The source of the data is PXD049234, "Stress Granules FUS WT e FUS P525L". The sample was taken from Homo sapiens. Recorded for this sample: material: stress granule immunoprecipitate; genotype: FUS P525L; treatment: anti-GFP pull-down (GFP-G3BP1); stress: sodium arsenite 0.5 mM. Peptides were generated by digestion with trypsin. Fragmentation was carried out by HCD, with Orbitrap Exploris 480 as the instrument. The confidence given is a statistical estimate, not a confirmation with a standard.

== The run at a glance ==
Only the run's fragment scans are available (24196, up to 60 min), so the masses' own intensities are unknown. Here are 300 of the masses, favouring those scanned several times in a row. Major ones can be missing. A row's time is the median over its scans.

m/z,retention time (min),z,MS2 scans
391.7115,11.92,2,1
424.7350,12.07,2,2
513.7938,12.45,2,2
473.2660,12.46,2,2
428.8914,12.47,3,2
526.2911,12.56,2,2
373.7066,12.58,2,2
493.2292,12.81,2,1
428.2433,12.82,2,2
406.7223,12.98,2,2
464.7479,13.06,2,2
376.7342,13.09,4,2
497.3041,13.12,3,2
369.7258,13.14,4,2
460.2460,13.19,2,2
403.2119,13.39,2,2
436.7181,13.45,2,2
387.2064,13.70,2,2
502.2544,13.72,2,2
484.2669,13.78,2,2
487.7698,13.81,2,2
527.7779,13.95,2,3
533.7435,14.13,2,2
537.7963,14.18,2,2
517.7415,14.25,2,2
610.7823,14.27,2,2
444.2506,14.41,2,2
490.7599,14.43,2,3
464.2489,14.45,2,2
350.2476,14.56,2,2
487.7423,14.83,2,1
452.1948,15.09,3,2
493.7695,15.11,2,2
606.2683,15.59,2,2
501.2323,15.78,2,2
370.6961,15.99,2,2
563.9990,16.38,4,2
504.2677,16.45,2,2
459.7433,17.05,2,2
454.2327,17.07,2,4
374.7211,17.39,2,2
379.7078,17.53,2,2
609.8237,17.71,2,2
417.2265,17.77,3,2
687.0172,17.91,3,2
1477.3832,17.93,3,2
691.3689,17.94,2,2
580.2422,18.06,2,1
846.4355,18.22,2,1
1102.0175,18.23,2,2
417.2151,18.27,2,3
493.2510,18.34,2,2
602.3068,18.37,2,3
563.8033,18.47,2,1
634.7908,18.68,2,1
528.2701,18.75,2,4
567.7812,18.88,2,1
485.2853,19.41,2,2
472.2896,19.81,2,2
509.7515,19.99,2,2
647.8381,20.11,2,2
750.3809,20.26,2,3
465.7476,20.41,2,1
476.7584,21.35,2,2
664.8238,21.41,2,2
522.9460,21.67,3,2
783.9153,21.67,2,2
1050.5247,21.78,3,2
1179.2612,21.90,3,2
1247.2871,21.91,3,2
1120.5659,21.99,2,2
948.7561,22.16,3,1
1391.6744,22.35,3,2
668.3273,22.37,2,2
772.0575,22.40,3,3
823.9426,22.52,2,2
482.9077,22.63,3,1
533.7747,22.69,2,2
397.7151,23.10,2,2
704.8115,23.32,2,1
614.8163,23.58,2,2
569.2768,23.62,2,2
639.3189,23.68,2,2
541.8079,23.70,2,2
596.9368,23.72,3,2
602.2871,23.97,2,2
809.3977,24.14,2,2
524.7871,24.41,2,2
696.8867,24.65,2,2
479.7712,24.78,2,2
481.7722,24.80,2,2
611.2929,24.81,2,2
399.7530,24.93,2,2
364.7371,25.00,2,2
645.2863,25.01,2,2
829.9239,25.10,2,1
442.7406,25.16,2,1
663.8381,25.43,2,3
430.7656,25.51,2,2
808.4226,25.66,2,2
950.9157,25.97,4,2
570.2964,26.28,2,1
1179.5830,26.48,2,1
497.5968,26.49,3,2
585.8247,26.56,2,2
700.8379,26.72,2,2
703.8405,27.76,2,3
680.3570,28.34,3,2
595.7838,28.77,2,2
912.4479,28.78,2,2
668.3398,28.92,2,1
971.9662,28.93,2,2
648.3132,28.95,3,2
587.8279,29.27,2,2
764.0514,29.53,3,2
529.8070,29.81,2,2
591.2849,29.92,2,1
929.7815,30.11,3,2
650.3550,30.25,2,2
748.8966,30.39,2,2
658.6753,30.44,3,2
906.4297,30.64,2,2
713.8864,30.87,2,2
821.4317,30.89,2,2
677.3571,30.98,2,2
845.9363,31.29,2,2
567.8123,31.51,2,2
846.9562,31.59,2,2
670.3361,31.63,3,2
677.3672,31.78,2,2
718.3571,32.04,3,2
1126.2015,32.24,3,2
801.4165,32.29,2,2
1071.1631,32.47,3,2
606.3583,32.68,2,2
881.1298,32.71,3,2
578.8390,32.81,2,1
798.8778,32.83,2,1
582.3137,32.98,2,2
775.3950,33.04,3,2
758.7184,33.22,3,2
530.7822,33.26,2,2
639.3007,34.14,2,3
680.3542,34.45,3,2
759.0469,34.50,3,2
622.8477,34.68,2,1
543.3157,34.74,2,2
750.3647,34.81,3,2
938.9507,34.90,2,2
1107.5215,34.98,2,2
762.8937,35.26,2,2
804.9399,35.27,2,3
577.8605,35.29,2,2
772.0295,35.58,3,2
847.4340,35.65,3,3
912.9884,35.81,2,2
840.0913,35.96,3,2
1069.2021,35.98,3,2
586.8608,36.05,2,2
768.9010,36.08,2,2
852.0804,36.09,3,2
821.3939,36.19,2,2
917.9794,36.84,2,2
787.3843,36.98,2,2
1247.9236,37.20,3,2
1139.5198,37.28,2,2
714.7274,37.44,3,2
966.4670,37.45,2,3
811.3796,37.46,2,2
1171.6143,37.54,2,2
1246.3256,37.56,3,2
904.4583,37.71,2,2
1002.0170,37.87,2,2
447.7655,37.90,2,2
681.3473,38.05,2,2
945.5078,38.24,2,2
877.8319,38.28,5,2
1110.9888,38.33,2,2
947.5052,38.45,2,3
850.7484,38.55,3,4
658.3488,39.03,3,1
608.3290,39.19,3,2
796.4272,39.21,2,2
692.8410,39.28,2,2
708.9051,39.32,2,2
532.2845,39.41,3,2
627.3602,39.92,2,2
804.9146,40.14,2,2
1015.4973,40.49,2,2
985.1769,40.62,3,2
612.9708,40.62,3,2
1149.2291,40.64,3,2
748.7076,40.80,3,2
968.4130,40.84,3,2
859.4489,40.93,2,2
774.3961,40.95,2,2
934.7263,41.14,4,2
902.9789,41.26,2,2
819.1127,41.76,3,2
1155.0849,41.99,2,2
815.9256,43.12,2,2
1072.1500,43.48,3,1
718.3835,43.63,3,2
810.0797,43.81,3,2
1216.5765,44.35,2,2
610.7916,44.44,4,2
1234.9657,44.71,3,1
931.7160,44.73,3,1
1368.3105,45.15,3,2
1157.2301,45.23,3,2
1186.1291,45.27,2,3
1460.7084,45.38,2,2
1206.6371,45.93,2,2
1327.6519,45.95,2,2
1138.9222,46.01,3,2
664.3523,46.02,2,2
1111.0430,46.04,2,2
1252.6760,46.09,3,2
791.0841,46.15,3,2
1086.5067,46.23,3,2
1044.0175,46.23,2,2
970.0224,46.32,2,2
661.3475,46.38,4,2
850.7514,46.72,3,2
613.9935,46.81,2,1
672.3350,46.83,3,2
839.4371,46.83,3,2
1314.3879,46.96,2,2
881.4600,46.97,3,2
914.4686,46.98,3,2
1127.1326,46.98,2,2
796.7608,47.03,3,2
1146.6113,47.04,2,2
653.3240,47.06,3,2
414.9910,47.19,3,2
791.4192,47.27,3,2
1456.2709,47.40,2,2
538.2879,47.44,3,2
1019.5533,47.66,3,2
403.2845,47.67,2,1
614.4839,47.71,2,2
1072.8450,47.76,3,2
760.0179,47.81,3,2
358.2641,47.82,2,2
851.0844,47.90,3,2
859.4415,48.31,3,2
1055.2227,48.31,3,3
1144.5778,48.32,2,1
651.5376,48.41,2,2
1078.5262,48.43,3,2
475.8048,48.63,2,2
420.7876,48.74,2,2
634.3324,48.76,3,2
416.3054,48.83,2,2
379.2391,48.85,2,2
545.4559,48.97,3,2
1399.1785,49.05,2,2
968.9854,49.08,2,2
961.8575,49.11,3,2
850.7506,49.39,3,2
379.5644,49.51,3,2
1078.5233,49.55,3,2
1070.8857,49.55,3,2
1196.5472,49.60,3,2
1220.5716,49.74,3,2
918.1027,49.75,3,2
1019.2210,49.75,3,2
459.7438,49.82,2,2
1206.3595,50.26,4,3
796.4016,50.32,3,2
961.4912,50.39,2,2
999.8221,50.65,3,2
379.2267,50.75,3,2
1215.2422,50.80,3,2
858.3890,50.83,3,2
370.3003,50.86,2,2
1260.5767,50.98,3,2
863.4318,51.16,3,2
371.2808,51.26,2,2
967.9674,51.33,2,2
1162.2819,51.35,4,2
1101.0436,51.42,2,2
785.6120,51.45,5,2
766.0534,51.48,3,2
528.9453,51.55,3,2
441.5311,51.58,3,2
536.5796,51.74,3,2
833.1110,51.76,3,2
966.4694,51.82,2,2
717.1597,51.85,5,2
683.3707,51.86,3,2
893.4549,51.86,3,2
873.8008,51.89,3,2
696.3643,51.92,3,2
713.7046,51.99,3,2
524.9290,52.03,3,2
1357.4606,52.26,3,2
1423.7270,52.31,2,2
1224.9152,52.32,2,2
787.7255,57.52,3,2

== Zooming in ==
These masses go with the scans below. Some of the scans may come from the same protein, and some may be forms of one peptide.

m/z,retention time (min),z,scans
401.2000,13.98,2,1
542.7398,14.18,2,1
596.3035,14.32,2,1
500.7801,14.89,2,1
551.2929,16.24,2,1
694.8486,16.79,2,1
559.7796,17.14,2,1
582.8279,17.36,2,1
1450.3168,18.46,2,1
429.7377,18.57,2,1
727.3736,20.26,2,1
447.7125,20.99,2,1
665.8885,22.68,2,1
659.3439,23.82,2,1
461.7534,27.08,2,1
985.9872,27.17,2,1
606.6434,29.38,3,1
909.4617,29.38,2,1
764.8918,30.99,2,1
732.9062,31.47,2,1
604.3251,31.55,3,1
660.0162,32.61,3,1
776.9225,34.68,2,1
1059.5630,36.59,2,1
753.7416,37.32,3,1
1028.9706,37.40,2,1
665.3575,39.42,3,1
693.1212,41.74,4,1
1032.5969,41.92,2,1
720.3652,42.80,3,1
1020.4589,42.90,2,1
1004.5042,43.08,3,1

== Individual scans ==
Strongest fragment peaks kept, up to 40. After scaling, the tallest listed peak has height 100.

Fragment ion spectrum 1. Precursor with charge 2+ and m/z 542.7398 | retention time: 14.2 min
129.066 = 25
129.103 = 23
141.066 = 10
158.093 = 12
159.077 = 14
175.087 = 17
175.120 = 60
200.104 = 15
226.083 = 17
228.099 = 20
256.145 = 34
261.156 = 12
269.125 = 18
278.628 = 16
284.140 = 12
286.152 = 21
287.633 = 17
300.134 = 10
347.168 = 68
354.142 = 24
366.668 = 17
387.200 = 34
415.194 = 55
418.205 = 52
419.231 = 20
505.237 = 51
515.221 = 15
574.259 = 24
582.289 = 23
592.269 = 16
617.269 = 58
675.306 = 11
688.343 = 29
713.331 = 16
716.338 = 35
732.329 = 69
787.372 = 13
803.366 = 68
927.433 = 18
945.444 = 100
Peptide call: ENQMYGTNK
Confidence in the match: probable, 90%
Alternatives: -
From: Kinesin-like protein KIF23 (KIF23, Q02241)
Peak identities:
y1-H2O+ 129.103
b2-H2O+ 226.083
y2+ 261.156
b3-H2O+ 354.142
y4+ 419.231
y5+ 582.289
y6+ 713.331

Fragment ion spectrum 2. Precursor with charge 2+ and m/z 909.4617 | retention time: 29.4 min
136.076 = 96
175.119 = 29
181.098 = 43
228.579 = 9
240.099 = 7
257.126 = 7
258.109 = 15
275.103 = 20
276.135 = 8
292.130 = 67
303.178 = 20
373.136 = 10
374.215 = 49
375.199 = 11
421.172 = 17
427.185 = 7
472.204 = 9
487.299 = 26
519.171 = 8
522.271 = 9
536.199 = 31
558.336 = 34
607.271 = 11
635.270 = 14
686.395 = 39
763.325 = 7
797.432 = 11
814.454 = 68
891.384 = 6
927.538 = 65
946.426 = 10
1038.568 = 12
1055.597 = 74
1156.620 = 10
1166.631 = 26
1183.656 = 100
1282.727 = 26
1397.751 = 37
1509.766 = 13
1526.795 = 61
Peptide call: YQEDVQQLQQALAQR
Confidence in the match: confident, 99%
Alternatives: -
From: Centrosome-associated protein CEP250 (CEP250, Q9BV73)
Peak identities:
Y immonium 136.076
y1+ 175.119
int. QE-H2O 240.099
int. QQ 257.126
int. QE 258.109
b2-NH3+ 275.103
b2+ 292.130
y2+ 303.178
int. QED 373.136
y3+ 374.215
b3+ 421.172
int. QEDV 472.204
y4+ 487.299
b4-NH3+ 519.171
b4+ 536.199
y5+ 558.336
a5+ 607.271
b5+ 635.270
y6+ 686.395
b6+ 763.325
y7-NH3+ 797.432
y7+ 814.454
b7+ 891.384
y8+ 927.538
y9-NH3+ 1038.568
y9+ 1055.597
y10-NH3+ 1166.631
y10+ 1183.656
y11+ 1282.727
y12+ 1397.751
y13-NH3+ 1509.766
y13+ 1526.795

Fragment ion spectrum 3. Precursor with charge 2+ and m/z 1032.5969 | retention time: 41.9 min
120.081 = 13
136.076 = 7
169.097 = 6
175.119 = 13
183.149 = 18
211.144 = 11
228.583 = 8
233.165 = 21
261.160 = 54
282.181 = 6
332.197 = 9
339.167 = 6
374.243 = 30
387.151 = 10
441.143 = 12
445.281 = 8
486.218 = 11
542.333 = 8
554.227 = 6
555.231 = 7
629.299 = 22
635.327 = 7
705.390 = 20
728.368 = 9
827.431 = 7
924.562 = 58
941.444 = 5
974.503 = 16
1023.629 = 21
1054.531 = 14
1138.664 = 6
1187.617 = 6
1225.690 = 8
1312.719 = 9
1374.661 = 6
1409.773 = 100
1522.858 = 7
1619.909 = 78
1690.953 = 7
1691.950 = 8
Peptide call: LFLAPLPSSDVPLGQQLLR
Confidence in the match: confident, 99%
Alternatives: -
From: Arf-GAP with GTPase, ANK repeat and PH domain-containing protein 3 (AGAP3, Q96P47)
Peak identities:
F immonium 120.081
int. AP 169.097
y1+ 175.119
int. PL-CO 183.149
int. PL 211.144
a2+ 233.165
b2+ 261.160
int. LAP 282.181
int. FLA 332.197
b3+ 374.243
int. PSSD 387.151
b4+ 445.281
int. PSSDV 486.218
b5+ 542.333
y13++ 705.390
y8+ 924.562
y9+ 1023.629
y10+ 1138.664
y11+ 1225.690
y12+ 1312.719
y13+ 1409.773
y14+ 1522.858
y15+ 1619.909
y16+ 1690.953
y16+ isotope 1691.950
Apparently also in the isolation window: ASIFHQQELPDVTEEALNVFVVPGQGDR [z=3] - y6+ 629.299, y7+ 728.368, y8+ 827.431, b8+ 941.444, y9+ 974.503, b9+ 1054.531, y11+ 1187.617

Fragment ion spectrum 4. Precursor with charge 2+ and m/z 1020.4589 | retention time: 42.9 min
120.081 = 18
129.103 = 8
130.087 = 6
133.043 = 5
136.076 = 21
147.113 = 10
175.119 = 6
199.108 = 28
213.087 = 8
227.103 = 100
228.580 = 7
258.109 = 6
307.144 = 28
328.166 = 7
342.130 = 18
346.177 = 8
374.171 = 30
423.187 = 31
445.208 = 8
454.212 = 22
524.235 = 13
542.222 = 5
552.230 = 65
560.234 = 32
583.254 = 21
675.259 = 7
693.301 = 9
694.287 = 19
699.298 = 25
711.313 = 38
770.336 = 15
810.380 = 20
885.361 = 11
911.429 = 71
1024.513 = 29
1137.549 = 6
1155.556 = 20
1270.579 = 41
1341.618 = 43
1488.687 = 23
Peptide call: (pyro)-QVDPEFADMITVQEFC(cam)K
Confidence in the match: confident, 99%
Alternatives: -
From: Kinesin-like protein KIF23 (KIF23, Q02241)
Peak identities:
F immonium 120.081
y1-H2O+ 129.103
y1-NH3+ 130.087
C(cam) immonium 133.043
y1+ 147.113
int. PE-CO 199.108
int. DP 213.087
int. PE 227.103
int. QE 258.109
y2+ 307.144
int. MIT-H2O 328.166
int. DPE 342.130
int. MIT 346.177
int. PEF 374.171
b4+ 423.187
int. PEFA 445.208
y3+ 454.212
a5+ 524.235
b5+ 552.230
int. PEFAD 560.234
y4+ 583.254
y5-H2O+ 693.301
y5-NH3+ 694.287
b6+ 699.298
y5+ 711.313
b7+ 770.336
y6+ 810.380
b8+ 885.361
y7+ 911.429
y8+ 1024.513
y9-H2O+ 1137.549
y9+ 1155.556
y10+ 1270.579
y11+ 1341.618
y12+ 1488.687

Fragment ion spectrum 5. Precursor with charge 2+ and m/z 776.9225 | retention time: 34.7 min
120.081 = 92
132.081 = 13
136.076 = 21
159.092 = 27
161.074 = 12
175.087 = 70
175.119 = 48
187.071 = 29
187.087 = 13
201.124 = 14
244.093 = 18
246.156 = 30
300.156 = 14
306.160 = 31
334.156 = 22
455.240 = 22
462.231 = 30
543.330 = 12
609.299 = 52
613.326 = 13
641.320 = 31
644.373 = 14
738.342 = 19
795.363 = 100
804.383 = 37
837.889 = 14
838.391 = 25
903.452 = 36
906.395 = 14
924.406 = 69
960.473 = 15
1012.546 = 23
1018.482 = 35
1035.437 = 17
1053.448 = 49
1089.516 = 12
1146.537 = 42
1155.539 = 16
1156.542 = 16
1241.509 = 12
Peptide call: IGELGAPEVWGLSPK
Confidence in the match: possible, 60%
Alternatives: anything else - possible, 40%
From: NF-kappa-B-activating protein (NKAP, Q8N5F7), if the peptide is right
Peak identities:
W immonium 159.092
b3+ 300.156
y9+ 1012.546
Apparently also in the isolation window: AFVHWYVGEGMEEGEFSEAR [z=3] - y1+ 175.119, y2+ 246.156, b4+ 455.240, y4+ 462.231, y5+ 609.299, b5+ 641.320, y6+ 738.342, y7+ 795.363, b6+ 804.383, b7+ 903.452, y8+ 924.406, b8+ 960.473, y9+ 1053.448, b9+ 1089.516, b10+ 1146.537, y11+ 1241.509

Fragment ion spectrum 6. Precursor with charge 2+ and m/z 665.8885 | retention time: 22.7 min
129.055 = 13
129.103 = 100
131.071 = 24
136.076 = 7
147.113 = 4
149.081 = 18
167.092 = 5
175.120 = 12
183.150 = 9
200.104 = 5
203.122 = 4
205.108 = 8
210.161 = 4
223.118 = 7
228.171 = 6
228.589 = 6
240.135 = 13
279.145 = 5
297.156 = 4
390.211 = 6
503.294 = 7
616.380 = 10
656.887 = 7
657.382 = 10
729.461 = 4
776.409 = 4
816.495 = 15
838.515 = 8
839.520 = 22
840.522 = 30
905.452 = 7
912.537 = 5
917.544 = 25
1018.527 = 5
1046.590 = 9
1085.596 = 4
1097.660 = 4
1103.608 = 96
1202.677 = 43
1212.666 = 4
Peptide call: KVGETSLLLSQR
Confidence in the match: confident, 99%
Alternatives: -
From: Centrosome-associated protein CEP250 (CEP250, Q9BV73)
Peak identities:
y1+ 175.120
b2-H2O+ 210.161
b2+ 228.171
y3+ 390.211
y4+ 503.294
y5+ 616.380
p-H2O++ 656.887
p-NH3++ 657.382
y6+ 729.461
y7+ 816.495
y8+ 917.544
y9+ 1046.590
y10-H2O+ 1085.596
y10+ 1103.608
y11+ 1202.677

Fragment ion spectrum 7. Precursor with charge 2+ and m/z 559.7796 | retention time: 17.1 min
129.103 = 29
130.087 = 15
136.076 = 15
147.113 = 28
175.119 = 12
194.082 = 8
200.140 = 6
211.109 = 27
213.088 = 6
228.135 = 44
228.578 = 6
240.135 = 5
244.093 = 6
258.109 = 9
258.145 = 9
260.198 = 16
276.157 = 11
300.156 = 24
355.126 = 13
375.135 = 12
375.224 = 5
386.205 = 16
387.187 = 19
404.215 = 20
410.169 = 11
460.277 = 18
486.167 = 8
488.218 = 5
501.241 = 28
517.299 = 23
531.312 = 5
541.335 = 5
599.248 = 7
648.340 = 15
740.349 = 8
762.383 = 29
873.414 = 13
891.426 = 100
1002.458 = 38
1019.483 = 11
Peptide call: VQENMIQEK
Confidence in the match: confident, 99%
Alternatives: -
From: Centrosome-associated protein CEP250 (CEP250, Q9BV73)
Peak identities:
y1-H2O+ 129.103
y1-NH3+ 130.087
y1+ 147.113
a2+ 200.140
b2-NH3+ 211.109
b2+ 228.135
int. EN 244.093
int. QE 258.109
y2-H2O+ 258.145
y2+ 276.157
int. ENM 375.135
y3-H2O+ 386.205
y3-NH3+ 387.187
y3+ 404.215
int. ENMI 488.218
y8-H2O++ 501.241
y4+ 517.299
y5+ 648.340
y6+ 762.383
y7-H2O+ 873.414
y7+ 891.426
y8-NH3+ 1002.458
y8+ 1019.483

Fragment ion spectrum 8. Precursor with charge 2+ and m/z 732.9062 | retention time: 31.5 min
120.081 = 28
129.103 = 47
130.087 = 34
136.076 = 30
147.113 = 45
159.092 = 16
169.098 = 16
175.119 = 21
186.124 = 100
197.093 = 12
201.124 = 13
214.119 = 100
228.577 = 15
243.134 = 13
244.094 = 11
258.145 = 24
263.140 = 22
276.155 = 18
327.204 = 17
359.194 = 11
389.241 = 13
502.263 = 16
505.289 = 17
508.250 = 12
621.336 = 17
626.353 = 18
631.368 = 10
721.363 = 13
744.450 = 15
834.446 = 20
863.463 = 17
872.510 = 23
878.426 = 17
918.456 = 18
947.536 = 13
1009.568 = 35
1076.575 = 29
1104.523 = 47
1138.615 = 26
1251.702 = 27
Peptide call: NVLEHQLLELEK
Confidence in the match: confident, 99%
Alternatives: -
From: Centrosome-associated protein CEP250 (CEP250, Q9BV73)
Peak identities:
y1-H2O+ 129.103
y1-NH3+ 130.087
y1+ 147.113
a2+ 186.124
b2-NH3+ 197.093
b2+ 214.119
int. LE 243.134
y2-H2O+ 258.145
y2+ 276.155
b3+ 327.204
y3+ 389.241
y8++ 505.289
int. LEHQ 508.250
y10++ 626.353
y5+ 631.368
b6+ 721.363
y6+ 744.450
b7+ 834.446
y7+ 872.510
b8+ 947.536
y8+ 1009.568
b9+ 1076.575
y9+ 1138.615
y10+ 1251.702

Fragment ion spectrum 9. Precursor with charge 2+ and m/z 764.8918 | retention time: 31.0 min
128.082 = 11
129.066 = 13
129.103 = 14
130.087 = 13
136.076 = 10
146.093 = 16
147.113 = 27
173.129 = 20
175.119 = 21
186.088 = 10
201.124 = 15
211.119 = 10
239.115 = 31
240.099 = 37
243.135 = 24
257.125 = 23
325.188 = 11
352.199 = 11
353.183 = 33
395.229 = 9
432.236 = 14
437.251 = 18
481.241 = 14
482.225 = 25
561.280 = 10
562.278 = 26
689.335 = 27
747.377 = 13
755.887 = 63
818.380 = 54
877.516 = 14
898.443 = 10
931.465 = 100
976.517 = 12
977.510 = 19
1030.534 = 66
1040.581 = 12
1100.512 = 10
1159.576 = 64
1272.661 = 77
Peptide call: QQLEVLEQEAWR
Confidence in the match: confident, 99%
Alternatives: -
From: Centrosome-associated protein CEP250 (CEP250, Q9BV73)
Peak identities:
y1+ 175.119
b2-H2O+ 239.115
b2-NH3+ 240.099
int. LE 243.135
b2+ 257.125
b3-H2O+ 352.199
b3-NH3+ 353.183
y3+ 432.236
b4-H2O+ 481.241
b4-NH3+ 482.225
y4+ 561.280
y5+ 689.335
p-H2O++ 755.887
y6+ 818.380
y7+ 931.465
y8+ 1030.534
y9+ 1159.576
y10+ 1272.661

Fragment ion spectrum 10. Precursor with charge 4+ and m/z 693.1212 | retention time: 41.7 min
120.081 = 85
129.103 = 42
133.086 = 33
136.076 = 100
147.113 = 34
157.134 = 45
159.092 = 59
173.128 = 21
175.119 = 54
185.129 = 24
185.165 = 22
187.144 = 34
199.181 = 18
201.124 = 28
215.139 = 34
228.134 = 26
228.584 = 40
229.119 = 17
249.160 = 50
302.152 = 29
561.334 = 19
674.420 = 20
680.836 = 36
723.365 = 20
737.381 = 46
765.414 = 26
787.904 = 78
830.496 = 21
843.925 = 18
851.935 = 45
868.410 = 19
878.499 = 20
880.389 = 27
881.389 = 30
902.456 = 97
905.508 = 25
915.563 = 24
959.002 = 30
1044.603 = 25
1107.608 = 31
Peptide call: ALQENLALLTQTLAEREEEVETLR
Confidence in the match: probable, 90%
Alternatives: -
From: Centrosome-associated protein CEP250 (CEP250, Q9BV73)
Peak identities:
a2+ 157.134
y1+ 175.119
b2+ 185.129
y11++ 680.836
b7-NH3+ 723.365
y12++ 737.381
y13++ 787.904
y14++ 851.935
y15++ 902.456
y16++ 959.002
y19++ 1107.608

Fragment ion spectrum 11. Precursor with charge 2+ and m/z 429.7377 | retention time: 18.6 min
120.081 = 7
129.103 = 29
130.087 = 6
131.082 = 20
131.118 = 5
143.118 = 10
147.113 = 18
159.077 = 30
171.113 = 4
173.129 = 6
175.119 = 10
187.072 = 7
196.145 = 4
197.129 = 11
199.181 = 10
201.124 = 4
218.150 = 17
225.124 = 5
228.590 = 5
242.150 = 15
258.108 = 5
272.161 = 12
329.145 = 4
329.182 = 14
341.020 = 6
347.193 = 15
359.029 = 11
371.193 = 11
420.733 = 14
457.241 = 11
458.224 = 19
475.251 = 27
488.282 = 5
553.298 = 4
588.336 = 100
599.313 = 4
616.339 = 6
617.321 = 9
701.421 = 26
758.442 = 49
Peptide call: QLEEALR
Confidence in the match: possible, 40%
Alternatives: LQELEAR - unlikely, 35%; anything else - unlikely, 25%
From: Centrosome-associated protein CEP250 (CEP250, Q9BV73), if the peptide is right
Peak identities (top candidate):
y1+ 175.119
b2-NH3+ 225.124
b2+ 242.150
b3+ 371.193
p-H2O++ 420.733
y4+ 488.282
y5-H2O+ 599.313
y5+ 617.321

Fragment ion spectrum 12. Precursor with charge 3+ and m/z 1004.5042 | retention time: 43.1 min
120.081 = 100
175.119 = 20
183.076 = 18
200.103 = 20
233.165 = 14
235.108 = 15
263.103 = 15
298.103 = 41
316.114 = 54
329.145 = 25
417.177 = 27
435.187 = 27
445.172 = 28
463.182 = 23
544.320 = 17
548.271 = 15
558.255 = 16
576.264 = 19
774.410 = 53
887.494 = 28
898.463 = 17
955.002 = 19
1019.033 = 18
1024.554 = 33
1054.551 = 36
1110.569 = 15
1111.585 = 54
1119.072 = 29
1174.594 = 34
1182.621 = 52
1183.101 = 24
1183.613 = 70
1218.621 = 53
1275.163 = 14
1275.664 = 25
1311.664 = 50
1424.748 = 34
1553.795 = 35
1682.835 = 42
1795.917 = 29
Peptide call: EADFLAQEAQLLEELEASHITEQQLR
Confidence in the match: confident, 99%
Alternatives: -
From: Centrosome-associated protein CEP250 (CEP250, Q9BV73)
Peak identities:
F immonium 120.081
y1+ 175.119
b2-H2O+ 183.076
int. AQ 200.103
int. DF-CO 235.108
int. DF 263.103
b3-H2O+ 298.103
b3+ 316.114
int. AQE 329.145
a4+ 435.187
b4-H2O+ 445.172
b4+ 463.182
y4+ 544.320
a5+ 548.271
b5-H2O+ 558.255
b5+ 576.264
y6+ 774.410
y7+ 887.494
y15++ 898.463
y16++ 955.002
y17++ 1019.033
y8+ 1024.554
y18++ 1054.551
y19-NH3++ 1110.569
y9+ 1111.585
y19++ 1119.072
y20-NH3++ 1174.594
y10+ 1182.621
y20++ 1183.101
y21++ 1218.621
y22++ 1275.163
y22++ isotope 1275.664
y11+ 1311.664
y12+ 1424.748
y13+ 1553.795
y14+ 1682.835
y15+ 1795.917

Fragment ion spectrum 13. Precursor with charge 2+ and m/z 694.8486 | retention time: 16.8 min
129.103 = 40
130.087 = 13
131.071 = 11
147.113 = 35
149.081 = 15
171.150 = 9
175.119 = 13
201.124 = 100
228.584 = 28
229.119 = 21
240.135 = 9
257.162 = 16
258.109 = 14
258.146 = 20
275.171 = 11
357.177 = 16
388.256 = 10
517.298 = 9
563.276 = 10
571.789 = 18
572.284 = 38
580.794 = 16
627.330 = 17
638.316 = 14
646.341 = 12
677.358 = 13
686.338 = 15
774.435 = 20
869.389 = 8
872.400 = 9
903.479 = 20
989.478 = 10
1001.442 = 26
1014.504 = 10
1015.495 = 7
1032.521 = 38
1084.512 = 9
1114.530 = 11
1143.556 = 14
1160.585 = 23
Peptide call: DIQEEKEEIQK
Confidence in the match: confident, 99%
Alternatives: -
From: Centrosome-associated protein CEP250 (CEP250, Q9BV73)
Peak identities:
y1-H2O+ 129.103
y1-NH3+ 130.087
y1+ 147.113
a2+ 201.124
b2+ 229.119
y2-H2O+ 257.162
int. QE 258.109
y2-NH3+ 258.146
y2+ 275.171
b3+ 357.177
y3+ 388.256
y4+ 517.298
y9-H2O++ 571.789
y9-NH3++ 572.284
y9++ 580.794
y5+ 646.341
p-NH3++ 686.338
y6+ 774.435
b7+ 872.400
y7+ 903.479
b8+ 1001.442
y8-H2O+ 1014.504
y8-NH3+ 1015.495
y8+ 1032.521
b9+ 1114.530
y9-NH3+ 1143.556
y9+ 1160.585

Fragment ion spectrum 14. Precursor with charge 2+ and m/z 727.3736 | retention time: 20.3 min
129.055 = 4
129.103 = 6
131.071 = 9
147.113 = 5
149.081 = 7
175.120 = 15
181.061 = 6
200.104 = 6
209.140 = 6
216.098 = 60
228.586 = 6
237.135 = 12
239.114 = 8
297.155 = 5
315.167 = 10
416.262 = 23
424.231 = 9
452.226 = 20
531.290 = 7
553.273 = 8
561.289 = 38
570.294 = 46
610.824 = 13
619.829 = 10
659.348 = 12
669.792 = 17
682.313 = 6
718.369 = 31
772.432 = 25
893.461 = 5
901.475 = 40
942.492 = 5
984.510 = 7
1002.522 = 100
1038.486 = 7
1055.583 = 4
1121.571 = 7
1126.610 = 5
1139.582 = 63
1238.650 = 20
Peptide call: SQVHTELQDLQR
Confidence in the match: confident, 99%
Alternatives: -
From: Centrosome-associated protein CEP250 (CEP250, Q9BV73)
Peak identities:
y1+ 175.120
int. VH-CO 209.140
b2+ 216.098
int. VH 237.135
int. HT 239.114
b3-H2O+ 297.155
b3+ 315.167
y3+ 416.262
a4+ 424.231
b4+ 452.226
y4+ 531.290
b5+ 553.273
y9-H2O++ 561.289
y9++ 570.294
y10-H2O++ 610.824
y10++ 619.829
y5+ 659.348
b6+ 682.313
p-H2O++ 718.369
y6+ 772.432
y7+ 901.475
y8-H2O+ 984.510
y8+ 1002.522
b9+ 1038.486
y9-H2O+ 1121.571
y9+ 1139.582
y10+ 1238.650

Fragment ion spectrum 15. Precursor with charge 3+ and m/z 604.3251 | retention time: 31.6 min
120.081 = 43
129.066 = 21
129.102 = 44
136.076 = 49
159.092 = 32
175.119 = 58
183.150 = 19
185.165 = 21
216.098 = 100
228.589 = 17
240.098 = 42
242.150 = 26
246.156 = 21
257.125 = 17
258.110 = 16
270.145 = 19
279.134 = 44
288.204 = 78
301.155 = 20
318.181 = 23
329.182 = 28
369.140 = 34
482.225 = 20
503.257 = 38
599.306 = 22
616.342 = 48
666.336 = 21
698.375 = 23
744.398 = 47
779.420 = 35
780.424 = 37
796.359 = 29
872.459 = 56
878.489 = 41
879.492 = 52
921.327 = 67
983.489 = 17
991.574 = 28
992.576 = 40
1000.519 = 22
Peptide call: EQEIVVLQQQLQEAR
Confidence in the match: confident, 99%
Alternatives: -
From: Centrosome-associated protein CEP250 (CEP250, Q9BV73)
Peak identities:
y1+ 175.119
b2-H2O+ 240.098
y2+ 246.156
b2+ 258.110
b3-H2O+ 369.140
b4-H2O+ 482.225
y4+ 503.257
b5+ 599.306
y5+ 616.342
b6+ 698.375
y6+ 744.398
y7+ 872.459
y8-NH3+ 983.489
y8+ 1000.519

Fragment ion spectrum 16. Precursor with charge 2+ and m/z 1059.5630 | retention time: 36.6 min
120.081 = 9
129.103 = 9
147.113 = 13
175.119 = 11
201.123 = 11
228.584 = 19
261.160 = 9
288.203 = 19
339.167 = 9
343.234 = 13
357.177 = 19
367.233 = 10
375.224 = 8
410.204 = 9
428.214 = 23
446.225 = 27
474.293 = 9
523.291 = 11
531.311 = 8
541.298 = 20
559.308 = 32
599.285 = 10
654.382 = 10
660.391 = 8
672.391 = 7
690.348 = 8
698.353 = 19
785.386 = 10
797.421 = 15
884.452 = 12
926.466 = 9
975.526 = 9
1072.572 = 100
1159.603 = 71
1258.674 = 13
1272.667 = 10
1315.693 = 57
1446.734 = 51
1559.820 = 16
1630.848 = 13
Peptide call: ISSSLAIMGVSPPMSSVVVEK
Confidence in the match: confident, 99%
Alternatives: -
From: Centrosomal protein POC5 (POC5, Q8NA72)
Peak identities:
y1-H2O+ 129.103
y1+ 147.113
b2+ 201.123
b4-H2O+ 357.177
y3+ 375.224
y4+ 474.293
a6+ 531.311
b6-H2O+ 541.298
b6+ 559.308
int. PPMSSV 599.285
b7-H2O+ 654.382
y6+ 660.391
b7+ 672.391
y9+ 975.526
y10+ 1072.572
y11+ 1159.603
y12+ 1258.674
y13+ 1315.693
y14+ 1446.734
y15+ 1559.820
y16+ 1630.848

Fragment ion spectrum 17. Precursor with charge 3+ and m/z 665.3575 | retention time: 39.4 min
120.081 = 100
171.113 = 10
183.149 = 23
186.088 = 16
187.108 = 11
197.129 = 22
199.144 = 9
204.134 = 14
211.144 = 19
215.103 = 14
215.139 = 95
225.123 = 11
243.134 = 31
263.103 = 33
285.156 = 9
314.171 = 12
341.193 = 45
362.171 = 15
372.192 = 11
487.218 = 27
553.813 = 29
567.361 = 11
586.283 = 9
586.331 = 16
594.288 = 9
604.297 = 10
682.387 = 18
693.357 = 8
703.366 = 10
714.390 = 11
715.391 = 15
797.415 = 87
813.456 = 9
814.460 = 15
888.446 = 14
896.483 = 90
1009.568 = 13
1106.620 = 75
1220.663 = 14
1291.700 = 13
Peptide call: ELFDVVANPLVN(deam)DLIHGK
Confidence in the match: confident, 99%
Alternatives: -
From: Kinesin-like protein KIF23 (KIF23, Q02241)
Peak identities:
F immonium 120.081
int. VA 171.113
int. PL-CO 183.149
int. AN 186.088
y2-NH3+ 187.108
int. VV 199.144
y2+ 204.134
int. PL 211.144
int. DV 215.103
a2+ 215.139
b2-H2O+ 225.123
b2+ 243.134
int. FD 263.103
int. VAN 285.156
int. DVV 314.171
y3+ 341.193
int. FDV 362.171
b3-H2O+ 372.192
b4-H2O+ 487.218
y10++ 553.813
y5+ 567.361
b5-H2O+ 586.283
b5+ 604.297
y6+ 682.387
b6+ 703.366
y7+ 797.415
b8+ 888.446
y8+ 896.483
y9+ 1009.568
y10+ 1106.620
y11+ 1220.663
y12+ 1291.700

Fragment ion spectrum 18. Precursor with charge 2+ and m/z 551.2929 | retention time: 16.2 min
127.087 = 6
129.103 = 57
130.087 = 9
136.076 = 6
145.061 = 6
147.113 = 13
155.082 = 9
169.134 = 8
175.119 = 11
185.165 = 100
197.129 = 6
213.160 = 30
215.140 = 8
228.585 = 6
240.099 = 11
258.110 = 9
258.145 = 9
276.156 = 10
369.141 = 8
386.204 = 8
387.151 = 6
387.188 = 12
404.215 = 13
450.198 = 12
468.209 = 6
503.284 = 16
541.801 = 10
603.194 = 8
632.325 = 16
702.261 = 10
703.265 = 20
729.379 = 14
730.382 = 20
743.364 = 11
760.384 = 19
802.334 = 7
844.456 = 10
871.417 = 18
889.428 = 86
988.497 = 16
Peptide call: LVEQEVQEK
Confidence in the match: confident, 99%
Alternatives: -
From: Centrosome-associated protein CEP250 (CEP250, Q9BV73)
Peak identities:
y1-H2O+ 129.103
y1-NH3+ 130.087
y1+ 147.113
a2+ 185.165
b2+ 213.160
int. EQ-H2O 240.099
int. EQ 258.110
y2-H2O+ 258.145
y2+ 276.156
int. EQE-H2O 369.141
y3-H2O+ 386.204
int. EQE 387.151
y3-NH3+ 387.188
y3+ 404.215
y4+ 503.284
y5+ 632.325
y6-NH3+ 743.364
y6+ 760.384
y7-H2O+ 871.417
y7+ 889.428
y8+ 988.497

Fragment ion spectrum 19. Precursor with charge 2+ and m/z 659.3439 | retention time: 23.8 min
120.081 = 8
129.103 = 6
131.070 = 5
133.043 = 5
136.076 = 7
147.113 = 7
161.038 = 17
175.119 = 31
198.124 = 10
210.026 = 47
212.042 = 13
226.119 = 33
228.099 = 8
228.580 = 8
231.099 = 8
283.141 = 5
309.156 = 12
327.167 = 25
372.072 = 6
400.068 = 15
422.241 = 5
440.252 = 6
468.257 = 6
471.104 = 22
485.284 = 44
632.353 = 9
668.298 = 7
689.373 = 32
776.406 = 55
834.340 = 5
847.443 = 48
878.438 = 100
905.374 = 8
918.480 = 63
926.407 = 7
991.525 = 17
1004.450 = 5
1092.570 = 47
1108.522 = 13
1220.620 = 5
Peptide call: PQTLPLSYQDR
Confidence in the match: confident, 99%
Alternatives: -
From: Gamma-tubulin complex component 3 (TUBGCP3, Q96CW5)
Peak identities:
Y immonium 136.076
y1+ 175.119
a2+ 198.124
b2+ 226.119
b3-H2O+ 309.156
b3+ 327.167
b4-H2O+ 422.241
b4+ 440.252
y5+ 668.298
y7+ 878.438
y8+ 991.525
y9+ 1092.570
y10+ 1220.620

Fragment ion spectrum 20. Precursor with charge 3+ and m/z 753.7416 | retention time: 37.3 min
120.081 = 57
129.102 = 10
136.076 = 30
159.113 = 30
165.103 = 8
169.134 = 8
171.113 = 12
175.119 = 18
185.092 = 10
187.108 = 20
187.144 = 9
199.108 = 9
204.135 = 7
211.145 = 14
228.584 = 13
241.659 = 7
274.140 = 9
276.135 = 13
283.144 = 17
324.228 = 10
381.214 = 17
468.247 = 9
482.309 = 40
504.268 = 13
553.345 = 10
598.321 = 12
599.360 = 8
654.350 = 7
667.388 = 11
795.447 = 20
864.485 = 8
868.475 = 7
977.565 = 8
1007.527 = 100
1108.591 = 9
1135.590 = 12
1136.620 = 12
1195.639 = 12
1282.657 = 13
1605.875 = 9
Peptide call: SVSPSPVPLLFQPDQNAPPIR
Confidence in the match: confident, 99%
Alternatives: -
From: a variant or close relative of Kinesin-like protein KIF23 (KIF23, Q02241)
Peak identities:
F immonium 120.081
a2+ 159.113
y1+ 175.119
int. SP 185.092
b2+ 187.108
int. PL 211.145
y4++ 241.659
b3+ 274.140
int. FQ 276.135
int. PLL 324.228
int. PSPV 381.214
y4+ 482.309
y9++ 504.268
y5+ 553.345
int. PLLFQ 599.360
b7+ 654.350
y6+ 667.388
y7+ 795.447
b9+ 864.485
b10+ 977.565
y9+ 1007.527
y10+ 1135.590
y11+ 1282.657
y14+ 1605.875

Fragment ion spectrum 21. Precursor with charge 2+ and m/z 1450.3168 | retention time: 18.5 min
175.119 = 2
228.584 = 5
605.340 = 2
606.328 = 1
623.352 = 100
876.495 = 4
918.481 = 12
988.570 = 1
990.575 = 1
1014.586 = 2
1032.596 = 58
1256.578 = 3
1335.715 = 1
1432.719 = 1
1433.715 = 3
Peptide call: no reliable match

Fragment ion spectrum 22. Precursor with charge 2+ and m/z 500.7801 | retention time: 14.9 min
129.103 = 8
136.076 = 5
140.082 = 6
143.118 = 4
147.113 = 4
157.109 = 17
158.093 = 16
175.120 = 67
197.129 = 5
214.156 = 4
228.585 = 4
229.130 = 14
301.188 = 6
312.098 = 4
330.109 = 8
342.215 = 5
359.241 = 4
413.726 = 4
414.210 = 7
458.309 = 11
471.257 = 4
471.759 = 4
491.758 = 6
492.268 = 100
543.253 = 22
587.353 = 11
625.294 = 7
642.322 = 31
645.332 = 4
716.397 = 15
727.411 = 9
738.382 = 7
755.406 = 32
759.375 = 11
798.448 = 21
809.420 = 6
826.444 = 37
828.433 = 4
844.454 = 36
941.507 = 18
Peptide call: RQEEVLAR
Confidence in the match: confident, 99%
Alternatives: -
From: Centrosome-associated protein CEP250 (CEP250, Q9BV73)
Peak identities:
y1-H2O+ 157.109
y1-NH3+ 158.093
y1+ 175.120
y2-NH3+ 229.130
y3-NH3+ 342.215
y3+ 359.241
b7++ 413.726
b3+ 414.210
y4+ 458.309
p-NH3++ 492.268
b4+ 543.253
y5+ 587.353
b5-NH3+ 625.294
b5+ 642.322
y6+ 716.397
a6+ 727.411
b6-NH3+ 738.382
b6+ 755.406
a7+ 798.448
b7-NH3+ 809.420
b7+ 826.444
y7+ 844.454

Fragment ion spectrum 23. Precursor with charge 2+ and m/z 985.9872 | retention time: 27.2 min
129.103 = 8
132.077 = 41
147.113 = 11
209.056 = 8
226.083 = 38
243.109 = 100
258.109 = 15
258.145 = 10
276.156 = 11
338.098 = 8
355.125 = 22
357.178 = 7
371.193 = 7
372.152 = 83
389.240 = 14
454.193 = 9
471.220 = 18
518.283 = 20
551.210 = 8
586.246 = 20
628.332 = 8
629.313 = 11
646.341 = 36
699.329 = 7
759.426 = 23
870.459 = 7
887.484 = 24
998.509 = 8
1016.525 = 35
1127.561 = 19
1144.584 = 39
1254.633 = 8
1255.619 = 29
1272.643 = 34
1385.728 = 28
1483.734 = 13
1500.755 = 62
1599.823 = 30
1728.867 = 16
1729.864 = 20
Peptide call: NQEVDLQQEQIQELEK
Confidence in the match: confident, 99%
Alternatives: -
From: Centrosome-associated protein CEP250 (CEP250, Q9BV73)
Peak identities:
y1-H2O+ 129.103
y1+ 147.113
b2-NH3+ 226.083
b2+ 243.109
int. QE 258.109
y2-H2O+ 258.145
y2+ 276.156
b3-NH3+ 355.125
int. QEV 357.178
int. EQI 371.193
b3+ 372.152
y3+ 389.240
b4-NH3+ 454.193
b4+ 471.220
y4+ 518.283
b5+ 586.246
y5-H2O+ 628.332
y5-NH3+ 629.313
y5+ 646.341
b6+ 699.329
y6+ 759.426
y7-NH3+ 870.459
y7+ 887.484
y8-H2O+ 998.509
y8+ 1016.525
y9-NH3+ 1127.561
y9+ 1144.584
y10-H2O+ 1254.633
y10-NH3+ 1255.619
y10+ 1272.643
y11+ 1385.728
y12-NH3+ 1483.734
y12+ 1500.755
y13+ 1599.823
y14+ 1728.867
y14+ isotope 1729.864

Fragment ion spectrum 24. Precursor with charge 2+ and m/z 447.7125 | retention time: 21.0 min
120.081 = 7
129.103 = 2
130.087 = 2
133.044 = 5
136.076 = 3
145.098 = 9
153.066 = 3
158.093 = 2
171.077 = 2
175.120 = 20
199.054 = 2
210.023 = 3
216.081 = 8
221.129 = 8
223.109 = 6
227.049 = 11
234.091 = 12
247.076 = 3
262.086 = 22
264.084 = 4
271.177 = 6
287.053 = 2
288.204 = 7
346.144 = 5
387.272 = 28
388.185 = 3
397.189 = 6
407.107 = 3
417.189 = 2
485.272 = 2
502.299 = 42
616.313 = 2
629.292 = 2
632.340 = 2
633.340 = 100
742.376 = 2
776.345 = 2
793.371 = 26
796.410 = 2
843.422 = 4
Peptide call: TC(cam)MDVLR
Confidence in the match: confident, 99%
Alternatives: -
From: Kinesin-like protein KIF23 (KIF23, Q02241)
Peak identities:
C(cam) immonium 133.044
y1-NH3+ 158.093
y1+ 175.120
a2+ 234.091
int. MD 247.076
b2+ 262.086
y2-NH3+ 271.177
y2+ 288.204
int. MDV 346.144
y3+ 387.272
y6-H2O++ 388.185
y6++ 397.189
int. C(cam)MD 407.107
y4-NH3+ 485.272
y4+ 502.299
y5-NH3+ 616.313
y5+ 633.340
y6-NH3+ 776.345
y6+ 793.371

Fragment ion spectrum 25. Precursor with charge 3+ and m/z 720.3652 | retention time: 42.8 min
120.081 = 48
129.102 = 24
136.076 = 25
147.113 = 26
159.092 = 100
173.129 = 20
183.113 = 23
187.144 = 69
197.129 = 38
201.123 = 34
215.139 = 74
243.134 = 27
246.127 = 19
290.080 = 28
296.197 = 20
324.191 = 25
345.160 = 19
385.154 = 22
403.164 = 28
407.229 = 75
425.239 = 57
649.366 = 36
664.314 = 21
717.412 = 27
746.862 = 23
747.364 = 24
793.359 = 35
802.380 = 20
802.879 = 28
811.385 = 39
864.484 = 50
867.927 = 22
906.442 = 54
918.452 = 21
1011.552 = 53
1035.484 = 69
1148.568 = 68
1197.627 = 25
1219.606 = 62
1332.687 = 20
Peptide call: (pyro)-QLVTLEC(cam)LALELEENHHK
Confidence in the match: confident, 99%
Alternatives: -
From: Centrosome-associated protein CEP250 (CEP250, Q9BV73)
Peak identities:
y1-H2O+ 129.102
y1+ 147.113
int. VT-CO 173.129
int. VT-H2O 183.113
int. TL-CO 187.144
a2+ 197.129
int. VT 201.123
int. TL 215.139
int. LE 243.134
int. EC(cam) 290.080
a3+ 296.197
b3+ 324.191
int. C(cam)LA 345.160
int. LEC(cam)-H2O 385.154
int. LEC(cam) 403.164
b4-H2O+ 407.229
b4+ 425.239
y5+ 664.314
y12++ 746.862
y12++ isotope 747.364
y6+ 793.359
y13-H2O++ 802.380
y13-NH3++ 802.879
y13++ 811.385
y14++ 867.927
y7+ 906.442
y15++ 918.452
y8+ 1035.484
y9+ 1148.568
y10+ 1219.606
y11+ 1332.687

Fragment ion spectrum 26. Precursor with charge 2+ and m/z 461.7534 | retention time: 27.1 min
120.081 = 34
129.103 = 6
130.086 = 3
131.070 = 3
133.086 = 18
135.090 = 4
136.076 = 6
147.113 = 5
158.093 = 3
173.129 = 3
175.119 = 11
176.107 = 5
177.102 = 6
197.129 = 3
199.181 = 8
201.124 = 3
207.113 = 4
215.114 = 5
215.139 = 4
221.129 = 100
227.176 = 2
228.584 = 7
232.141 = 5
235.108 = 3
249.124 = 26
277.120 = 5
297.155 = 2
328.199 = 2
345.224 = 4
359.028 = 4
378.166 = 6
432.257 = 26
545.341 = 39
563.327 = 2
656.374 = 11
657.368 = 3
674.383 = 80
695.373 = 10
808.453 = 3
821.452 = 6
Peptide call: TFEISIGR
Confidence in the match: confident, 99%
Alternatives: -
From: Centrosomal protein POC5 (POC5, Q8NA72)
Peak identities:
F immonium 120.081
y1-NH3+ 158.093
int. IS-CO 173.129
y1+ 175.119
int. IS 201.124
y2-NH3+ 215.114
a2+ 221.129
y2+ 232.141
b2+ 249.124
int. FE 277.120
y3-NH3+ 328.199
y3+ 345.224
b3+ 378.166
y4+ 432.257
y5+ 545.341
y6-H2O+ 656.374
y6+ 674.383
y7+ 821.452

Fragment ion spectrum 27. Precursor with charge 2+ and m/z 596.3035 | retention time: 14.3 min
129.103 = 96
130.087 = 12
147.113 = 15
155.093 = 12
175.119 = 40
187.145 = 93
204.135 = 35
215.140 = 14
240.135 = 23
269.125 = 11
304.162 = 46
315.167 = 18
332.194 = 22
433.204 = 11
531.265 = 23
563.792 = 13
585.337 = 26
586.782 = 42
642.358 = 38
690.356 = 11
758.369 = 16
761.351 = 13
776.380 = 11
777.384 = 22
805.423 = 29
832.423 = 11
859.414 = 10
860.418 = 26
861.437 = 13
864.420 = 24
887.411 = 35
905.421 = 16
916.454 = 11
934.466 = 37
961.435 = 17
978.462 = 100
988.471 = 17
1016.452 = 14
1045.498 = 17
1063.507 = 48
Peptide call: KEEYGPGVQGK
Confidence in the match: confident, 99%
Alternatives: -
From: Centrosomal protein POC5 (POC5, Q8NA72)
Peak identities:
y1-H2O+ 129.103
y1-NH3+ 130.087
y1+ 147.113
y2+ 204.135
b2-H2O+ 240.135
y3-NH3+ 315.167
y3+ 332.194
y6+ 585.337
y7+ 642.358
b7+ 761.351
y8+ 805.423
a8+ 832.423
b8+ 860.418
y9-H2O+ 916.454
y9+ 934.466
b9+ 988.471
b10+ 1045.498
y10+ 1063.507

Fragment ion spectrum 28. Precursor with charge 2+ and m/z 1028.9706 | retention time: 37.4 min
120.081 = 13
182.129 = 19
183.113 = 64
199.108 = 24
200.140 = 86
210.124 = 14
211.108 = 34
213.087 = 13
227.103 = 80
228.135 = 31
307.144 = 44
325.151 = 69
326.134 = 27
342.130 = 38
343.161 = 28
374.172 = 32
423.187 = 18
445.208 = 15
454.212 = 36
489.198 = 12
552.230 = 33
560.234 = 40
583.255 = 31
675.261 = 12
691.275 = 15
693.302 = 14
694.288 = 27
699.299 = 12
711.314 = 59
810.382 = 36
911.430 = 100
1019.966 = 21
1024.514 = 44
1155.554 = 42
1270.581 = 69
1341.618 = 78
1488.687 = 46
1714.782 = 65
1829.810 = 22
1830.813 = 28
Compared with scan 4, the neutral mass is about 17.02 Da heavier. The peaks in common include that scan's y5+, y6+, y7+, y8+, y9+, y10+, y11+ and y12+.
Peptide call: QVDPEFADMITVQEFC(cam)K
Confidence in the match: confident, 99%
Alternatives: -
From: Kinesin-like protein KIF23 (KIF23, Q02241)
Peak identities:
F immonium 120.081
int. PE-CO 199.108
a2+ 200.140
b2-H2O+ 210.124
b2-NH3+ 211.108
int. DP 213.087
int. PE 227.103
b2+ 228.135
y2+ 307.144
b3-H2O+ 325.151
b3-NH3+ 326.134
int. DPE 342.130
b3+ 343.161
int. PEF 374.172
b4-NH3+ 423.187
int. PEFA 445.208
y3+ 454.212
int. DPEF 489.198
b5-NH3+ 552.230
int. PEFAD 560.234
y4+ 583.255
int. PEFADM 691.275
y5-H2O+ 693.302
y5-NH3+ 694.288
b6-NH3+ 699.299
y5+ 711.314
y6+ 810.382
y7+ 911.430
p-H2O++ 1019.966
y8+ 1024.514
y9+ 1155.554
y10+ 1270.581
y11+ 1341.618
y12+ 1488.687
y14+ 1714.782
y15+ 1829.810
y15+ isotope 1830.813

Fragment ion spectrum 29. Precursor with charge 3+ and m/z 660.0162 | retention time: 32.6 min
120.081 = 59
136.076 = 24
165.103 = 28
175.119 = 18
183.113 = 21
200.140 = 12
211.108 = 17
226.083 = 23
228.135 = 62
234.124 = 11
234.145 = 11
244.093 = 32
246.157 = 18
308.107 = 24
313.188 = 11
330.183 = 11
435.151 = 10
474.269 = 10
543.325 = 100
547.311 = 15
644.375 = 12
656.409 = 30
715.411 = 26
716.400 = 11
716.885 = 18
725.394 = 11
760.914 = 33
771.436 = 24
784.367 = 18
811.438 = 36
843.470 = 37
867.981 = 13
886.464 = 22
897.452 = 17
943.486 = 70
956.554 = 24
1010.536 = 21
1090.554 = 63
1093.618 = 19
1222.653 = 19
Peptide call: ENLTAQVEHLQAAVVEAR
Confidence in the match: confident, 99%
Alternatives: -
From: Centrosome-associated protein CEP250 (CEP250, Q9BV73)
Peak identities:
y1+ 175.119
b2-H2O+ 226.083
b2+ 244.093
y2+ 246.157
int. LQA 313.188
y4+ 474.269
y10++ 547.311
y6+ 644.375
y7+ 715.411
y13-NH3++ 716.885
y13++ 725.394
y14++ 760.914
y15++ 811.438
y8+ 843.470
y16++ 867.981
y9+ 956.554
y10+ 1093.618
y11+ 1222.653

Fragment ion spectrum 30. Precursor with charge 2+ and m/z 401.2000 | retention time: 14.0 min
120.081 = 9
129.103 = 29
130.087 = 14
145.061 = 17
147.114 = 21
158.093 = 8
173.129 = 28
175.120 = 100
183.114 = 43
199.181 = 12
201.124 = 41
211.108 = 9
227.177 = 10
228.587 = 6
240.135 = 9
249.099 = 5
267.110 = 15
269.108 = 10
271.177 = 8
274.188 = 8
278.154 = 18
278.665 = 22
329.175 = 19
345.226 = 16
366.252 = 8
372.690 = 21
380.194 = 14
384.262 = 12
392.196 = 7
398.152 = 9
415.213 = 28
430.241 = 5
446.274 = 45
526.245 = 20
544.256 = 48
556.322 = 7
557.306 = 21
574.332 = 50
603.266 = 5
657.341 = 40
Peptide call: GSLEHMK
Confidence in the match: confident, 99%
Alternatives: -
From: Centrosome-associated protein CEP250 (CEP250, Q9BV73)
Peak identities:
y1-H2O+ 129.103
y1-NH3+ 130.087
b2+ 145.061
y1+ 147.114
b3-H2O+ 240.135
y2+ 278.154
y5++ 329.175
y6++ 372.690
int. LEH 380.194
p-H2O++ 392.196
int. EHM 398.152
y3+ 415.213
y4-H2O+ 526.245
y4+ 544.256
y5+ 657.341

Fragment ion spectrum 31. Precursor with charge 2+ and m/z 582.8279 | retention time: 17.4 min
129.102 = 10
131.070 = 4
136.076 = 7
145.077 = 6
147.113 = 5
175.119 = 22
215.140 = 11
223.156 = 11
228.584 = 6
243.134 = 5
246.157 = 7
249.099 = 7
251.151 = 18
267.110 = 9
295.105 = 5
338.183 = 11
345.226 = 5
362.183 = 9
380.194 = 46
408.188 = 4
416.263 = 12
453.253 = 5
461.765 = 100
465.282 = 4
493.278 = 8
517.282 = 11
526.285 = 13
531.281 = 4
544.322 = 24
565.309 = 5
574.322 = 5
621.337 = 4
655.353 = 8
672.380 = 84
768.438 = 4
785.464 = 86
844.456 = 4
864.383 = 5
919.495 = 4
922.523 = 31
Peptide call: LEHLQQAVAR
Confidence in the match: confident, 99%
Alternatives: -
From: Centrosome-associated protein CEP250 (CEP250, Q9BV73)
Peak identities:
y1+ 175.119
a2+ 215.140
int. HL-CO 223.156
b2+ 243.134
y2+ 246.157
int. EH-H2O 249.099
int. HL 251.151
int. EH 267.110
y3+ 345.226
b3-H2O+ 362.183
b3+ 380.194
y4+ 416.263
y8-NH3++ 453.253
y8++ 461.765
a4+ 465.282
b4+ 493.278
y9-H2O++ 517.282
y9++ 526.285
y5+ 544.322
b5+ 621.337
y6-NH3+ 655.353
y6+ 672.380
y7-NH3+ 768.438
y7+ 785.464
b8+ 919.495
y8+ 922.523

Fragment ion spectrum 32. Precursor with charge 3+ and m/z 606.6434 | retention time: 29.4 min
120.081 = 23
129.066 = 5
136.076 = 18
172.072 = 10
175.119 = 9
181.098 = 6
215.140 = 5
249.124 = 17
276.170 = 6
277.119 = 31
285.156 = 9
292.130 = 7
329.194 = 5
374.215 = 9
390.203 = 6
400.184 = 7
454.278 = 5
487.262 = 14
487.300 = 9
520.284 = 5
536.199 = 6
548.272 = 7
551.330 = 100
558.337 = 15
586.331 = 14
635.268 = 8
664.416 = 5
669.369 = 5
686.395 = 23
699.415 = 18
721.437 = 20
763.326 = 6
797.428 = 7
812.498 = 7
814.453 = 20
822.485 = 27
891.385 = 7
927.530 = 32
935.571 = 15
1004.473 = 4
Same neutral mass as scan 2, at another charge and at about the same time. Recurring here: scan 2's b7+, y1+, y3+, y4+, y5+, y6+, y7+ and y8+.
Peptide call: YQEDVQQLQQALAQR
Confidence in the match: confident, 99%
Alternatives: -
From: Centrosome-associated protein CEP250 (CEP250, Q9BV73)
Peak identities:
Y immonium 136.076
y1+ 175.119
b2+ 292.130
y3+ 374.215
y4+ 487.300
b4+ 536.199
y5+ 558.337
b5+ 635.268
y6-NH3+ 669.369
y6+ 686.395
b6+ 763.326
y7-NH3+ 797.428
y7+ 814.453
b7+ 891.385
y8+ 927.530
b8+ 1004.473

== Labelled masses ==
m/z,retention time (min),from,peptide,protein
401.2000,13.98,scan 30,GSLEHMK,CEP250
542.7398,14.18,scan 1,ENQMYGTNK,KIF23
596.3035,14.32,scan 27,KEEYGPGVQGK,POC5
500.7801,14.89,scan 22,RQEEVLAR,CEP250
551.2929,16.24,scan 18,LVEQEVQEK,CEP250
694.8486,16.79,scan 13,DIQEEKEEIQK,CEP250
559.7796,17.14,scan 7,VQENMIQEK,CEP250
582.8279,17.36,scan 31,LEHLQQAVAR,CEP250
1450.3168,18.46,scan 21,unlabelled,-
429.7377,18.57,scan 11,QLEEALR (only a guess),"CEP250, if the peptide is right"
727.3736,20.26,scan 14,SQVHTELQDLQR,CEP250
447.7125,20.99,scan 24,TC(cam)MDVLR,KIF23
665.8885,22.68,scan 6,KVGETSLLLSQR,CEP250
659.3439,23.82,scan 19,PQTLPLSYQDR,TUBGCP3
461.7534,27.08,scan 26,TFEISIGR,POC5
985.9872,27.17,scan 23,NQEVDLQQEQIQELEK,CEP250
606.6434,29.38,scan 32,YQEDVQQLQQALAQR,CEP250
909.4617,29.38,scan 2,YQEDVQQLQQALAQR,CEP250
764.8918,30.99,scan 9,QQLEVLEQEAWR,CEP250
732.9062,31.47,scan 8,NVLEHQLLELEK,CEP250
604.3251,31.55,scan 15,EQEIVVLQQQLQEAR,CEP250
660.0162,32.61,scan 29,ENLTAQVEHLQAAVVEAR,CEP250
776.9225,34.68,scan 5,IGELGAPEVWGLSPK (uncertain),"NKAP, if the peptide is right"
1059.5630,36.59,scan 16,ISSSLAIMGVSPPMSSVVVEK,POC5
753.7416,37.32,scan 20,SVSPSPVPLLFQPDQNAPPIR,a variant or close relative of KIF23
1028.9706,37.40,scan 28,QVDPEFADMITVQEFC(cam)K,KIF23
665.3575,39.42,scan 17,ELFDVVANPLVN(deam)DLIHGK,KIF23
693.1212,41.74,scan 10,ALQENLALLTQTLAEREEEVETLR,CEP250
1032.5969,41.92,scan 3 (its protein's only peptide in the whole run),LFLAPLPSSDVPLGQQLLR,AGAP3 (rests on one peptide)
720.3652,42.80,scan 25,(pyro)-QLVTLEC(cam)LALELEENHHK,CEP250
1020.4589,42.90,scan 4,(pyro)-QVDPEFADMITVQEFC(cam)K,KIF23
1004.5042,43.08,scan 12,EADFLAQEAQLLEELEASHITEQQLR,CEP250

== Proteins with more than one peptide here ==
- Scans 1, 4, 17, 20, 24 and 28: 5 peptides of Kinesin-like protein KIF23 (KIF23, Q02241) or of its close relatives.
- Scans 2, 6, 7, 8, 9, 10, 12, 13, 14, 15, 18, 22, 23, 25, 29, 30, 31 and 32: 17 peptides of Centrosome-associated protein CEP250 (CEP250, Q9BV73). These scans cover residues 477-488, 684-694, 719-726, 1028-1036, 1114-1139, 1281-1292, 1351-1368, 1418-1441, 1469-1484, 1522-1533, 1551-1568, 1722-1728, 1765-1791, 2033-2047, 2069-2077 and 2272-2281 of its 2442 residues. Scan 11 may belong here too.
- Scans 16, 26 and 27: 3 peptides of Centrosomal protein POC5 (POC5, Q8NA72). These scans cover residues 220-227, 385-395 and 502-522 of its 575 residues.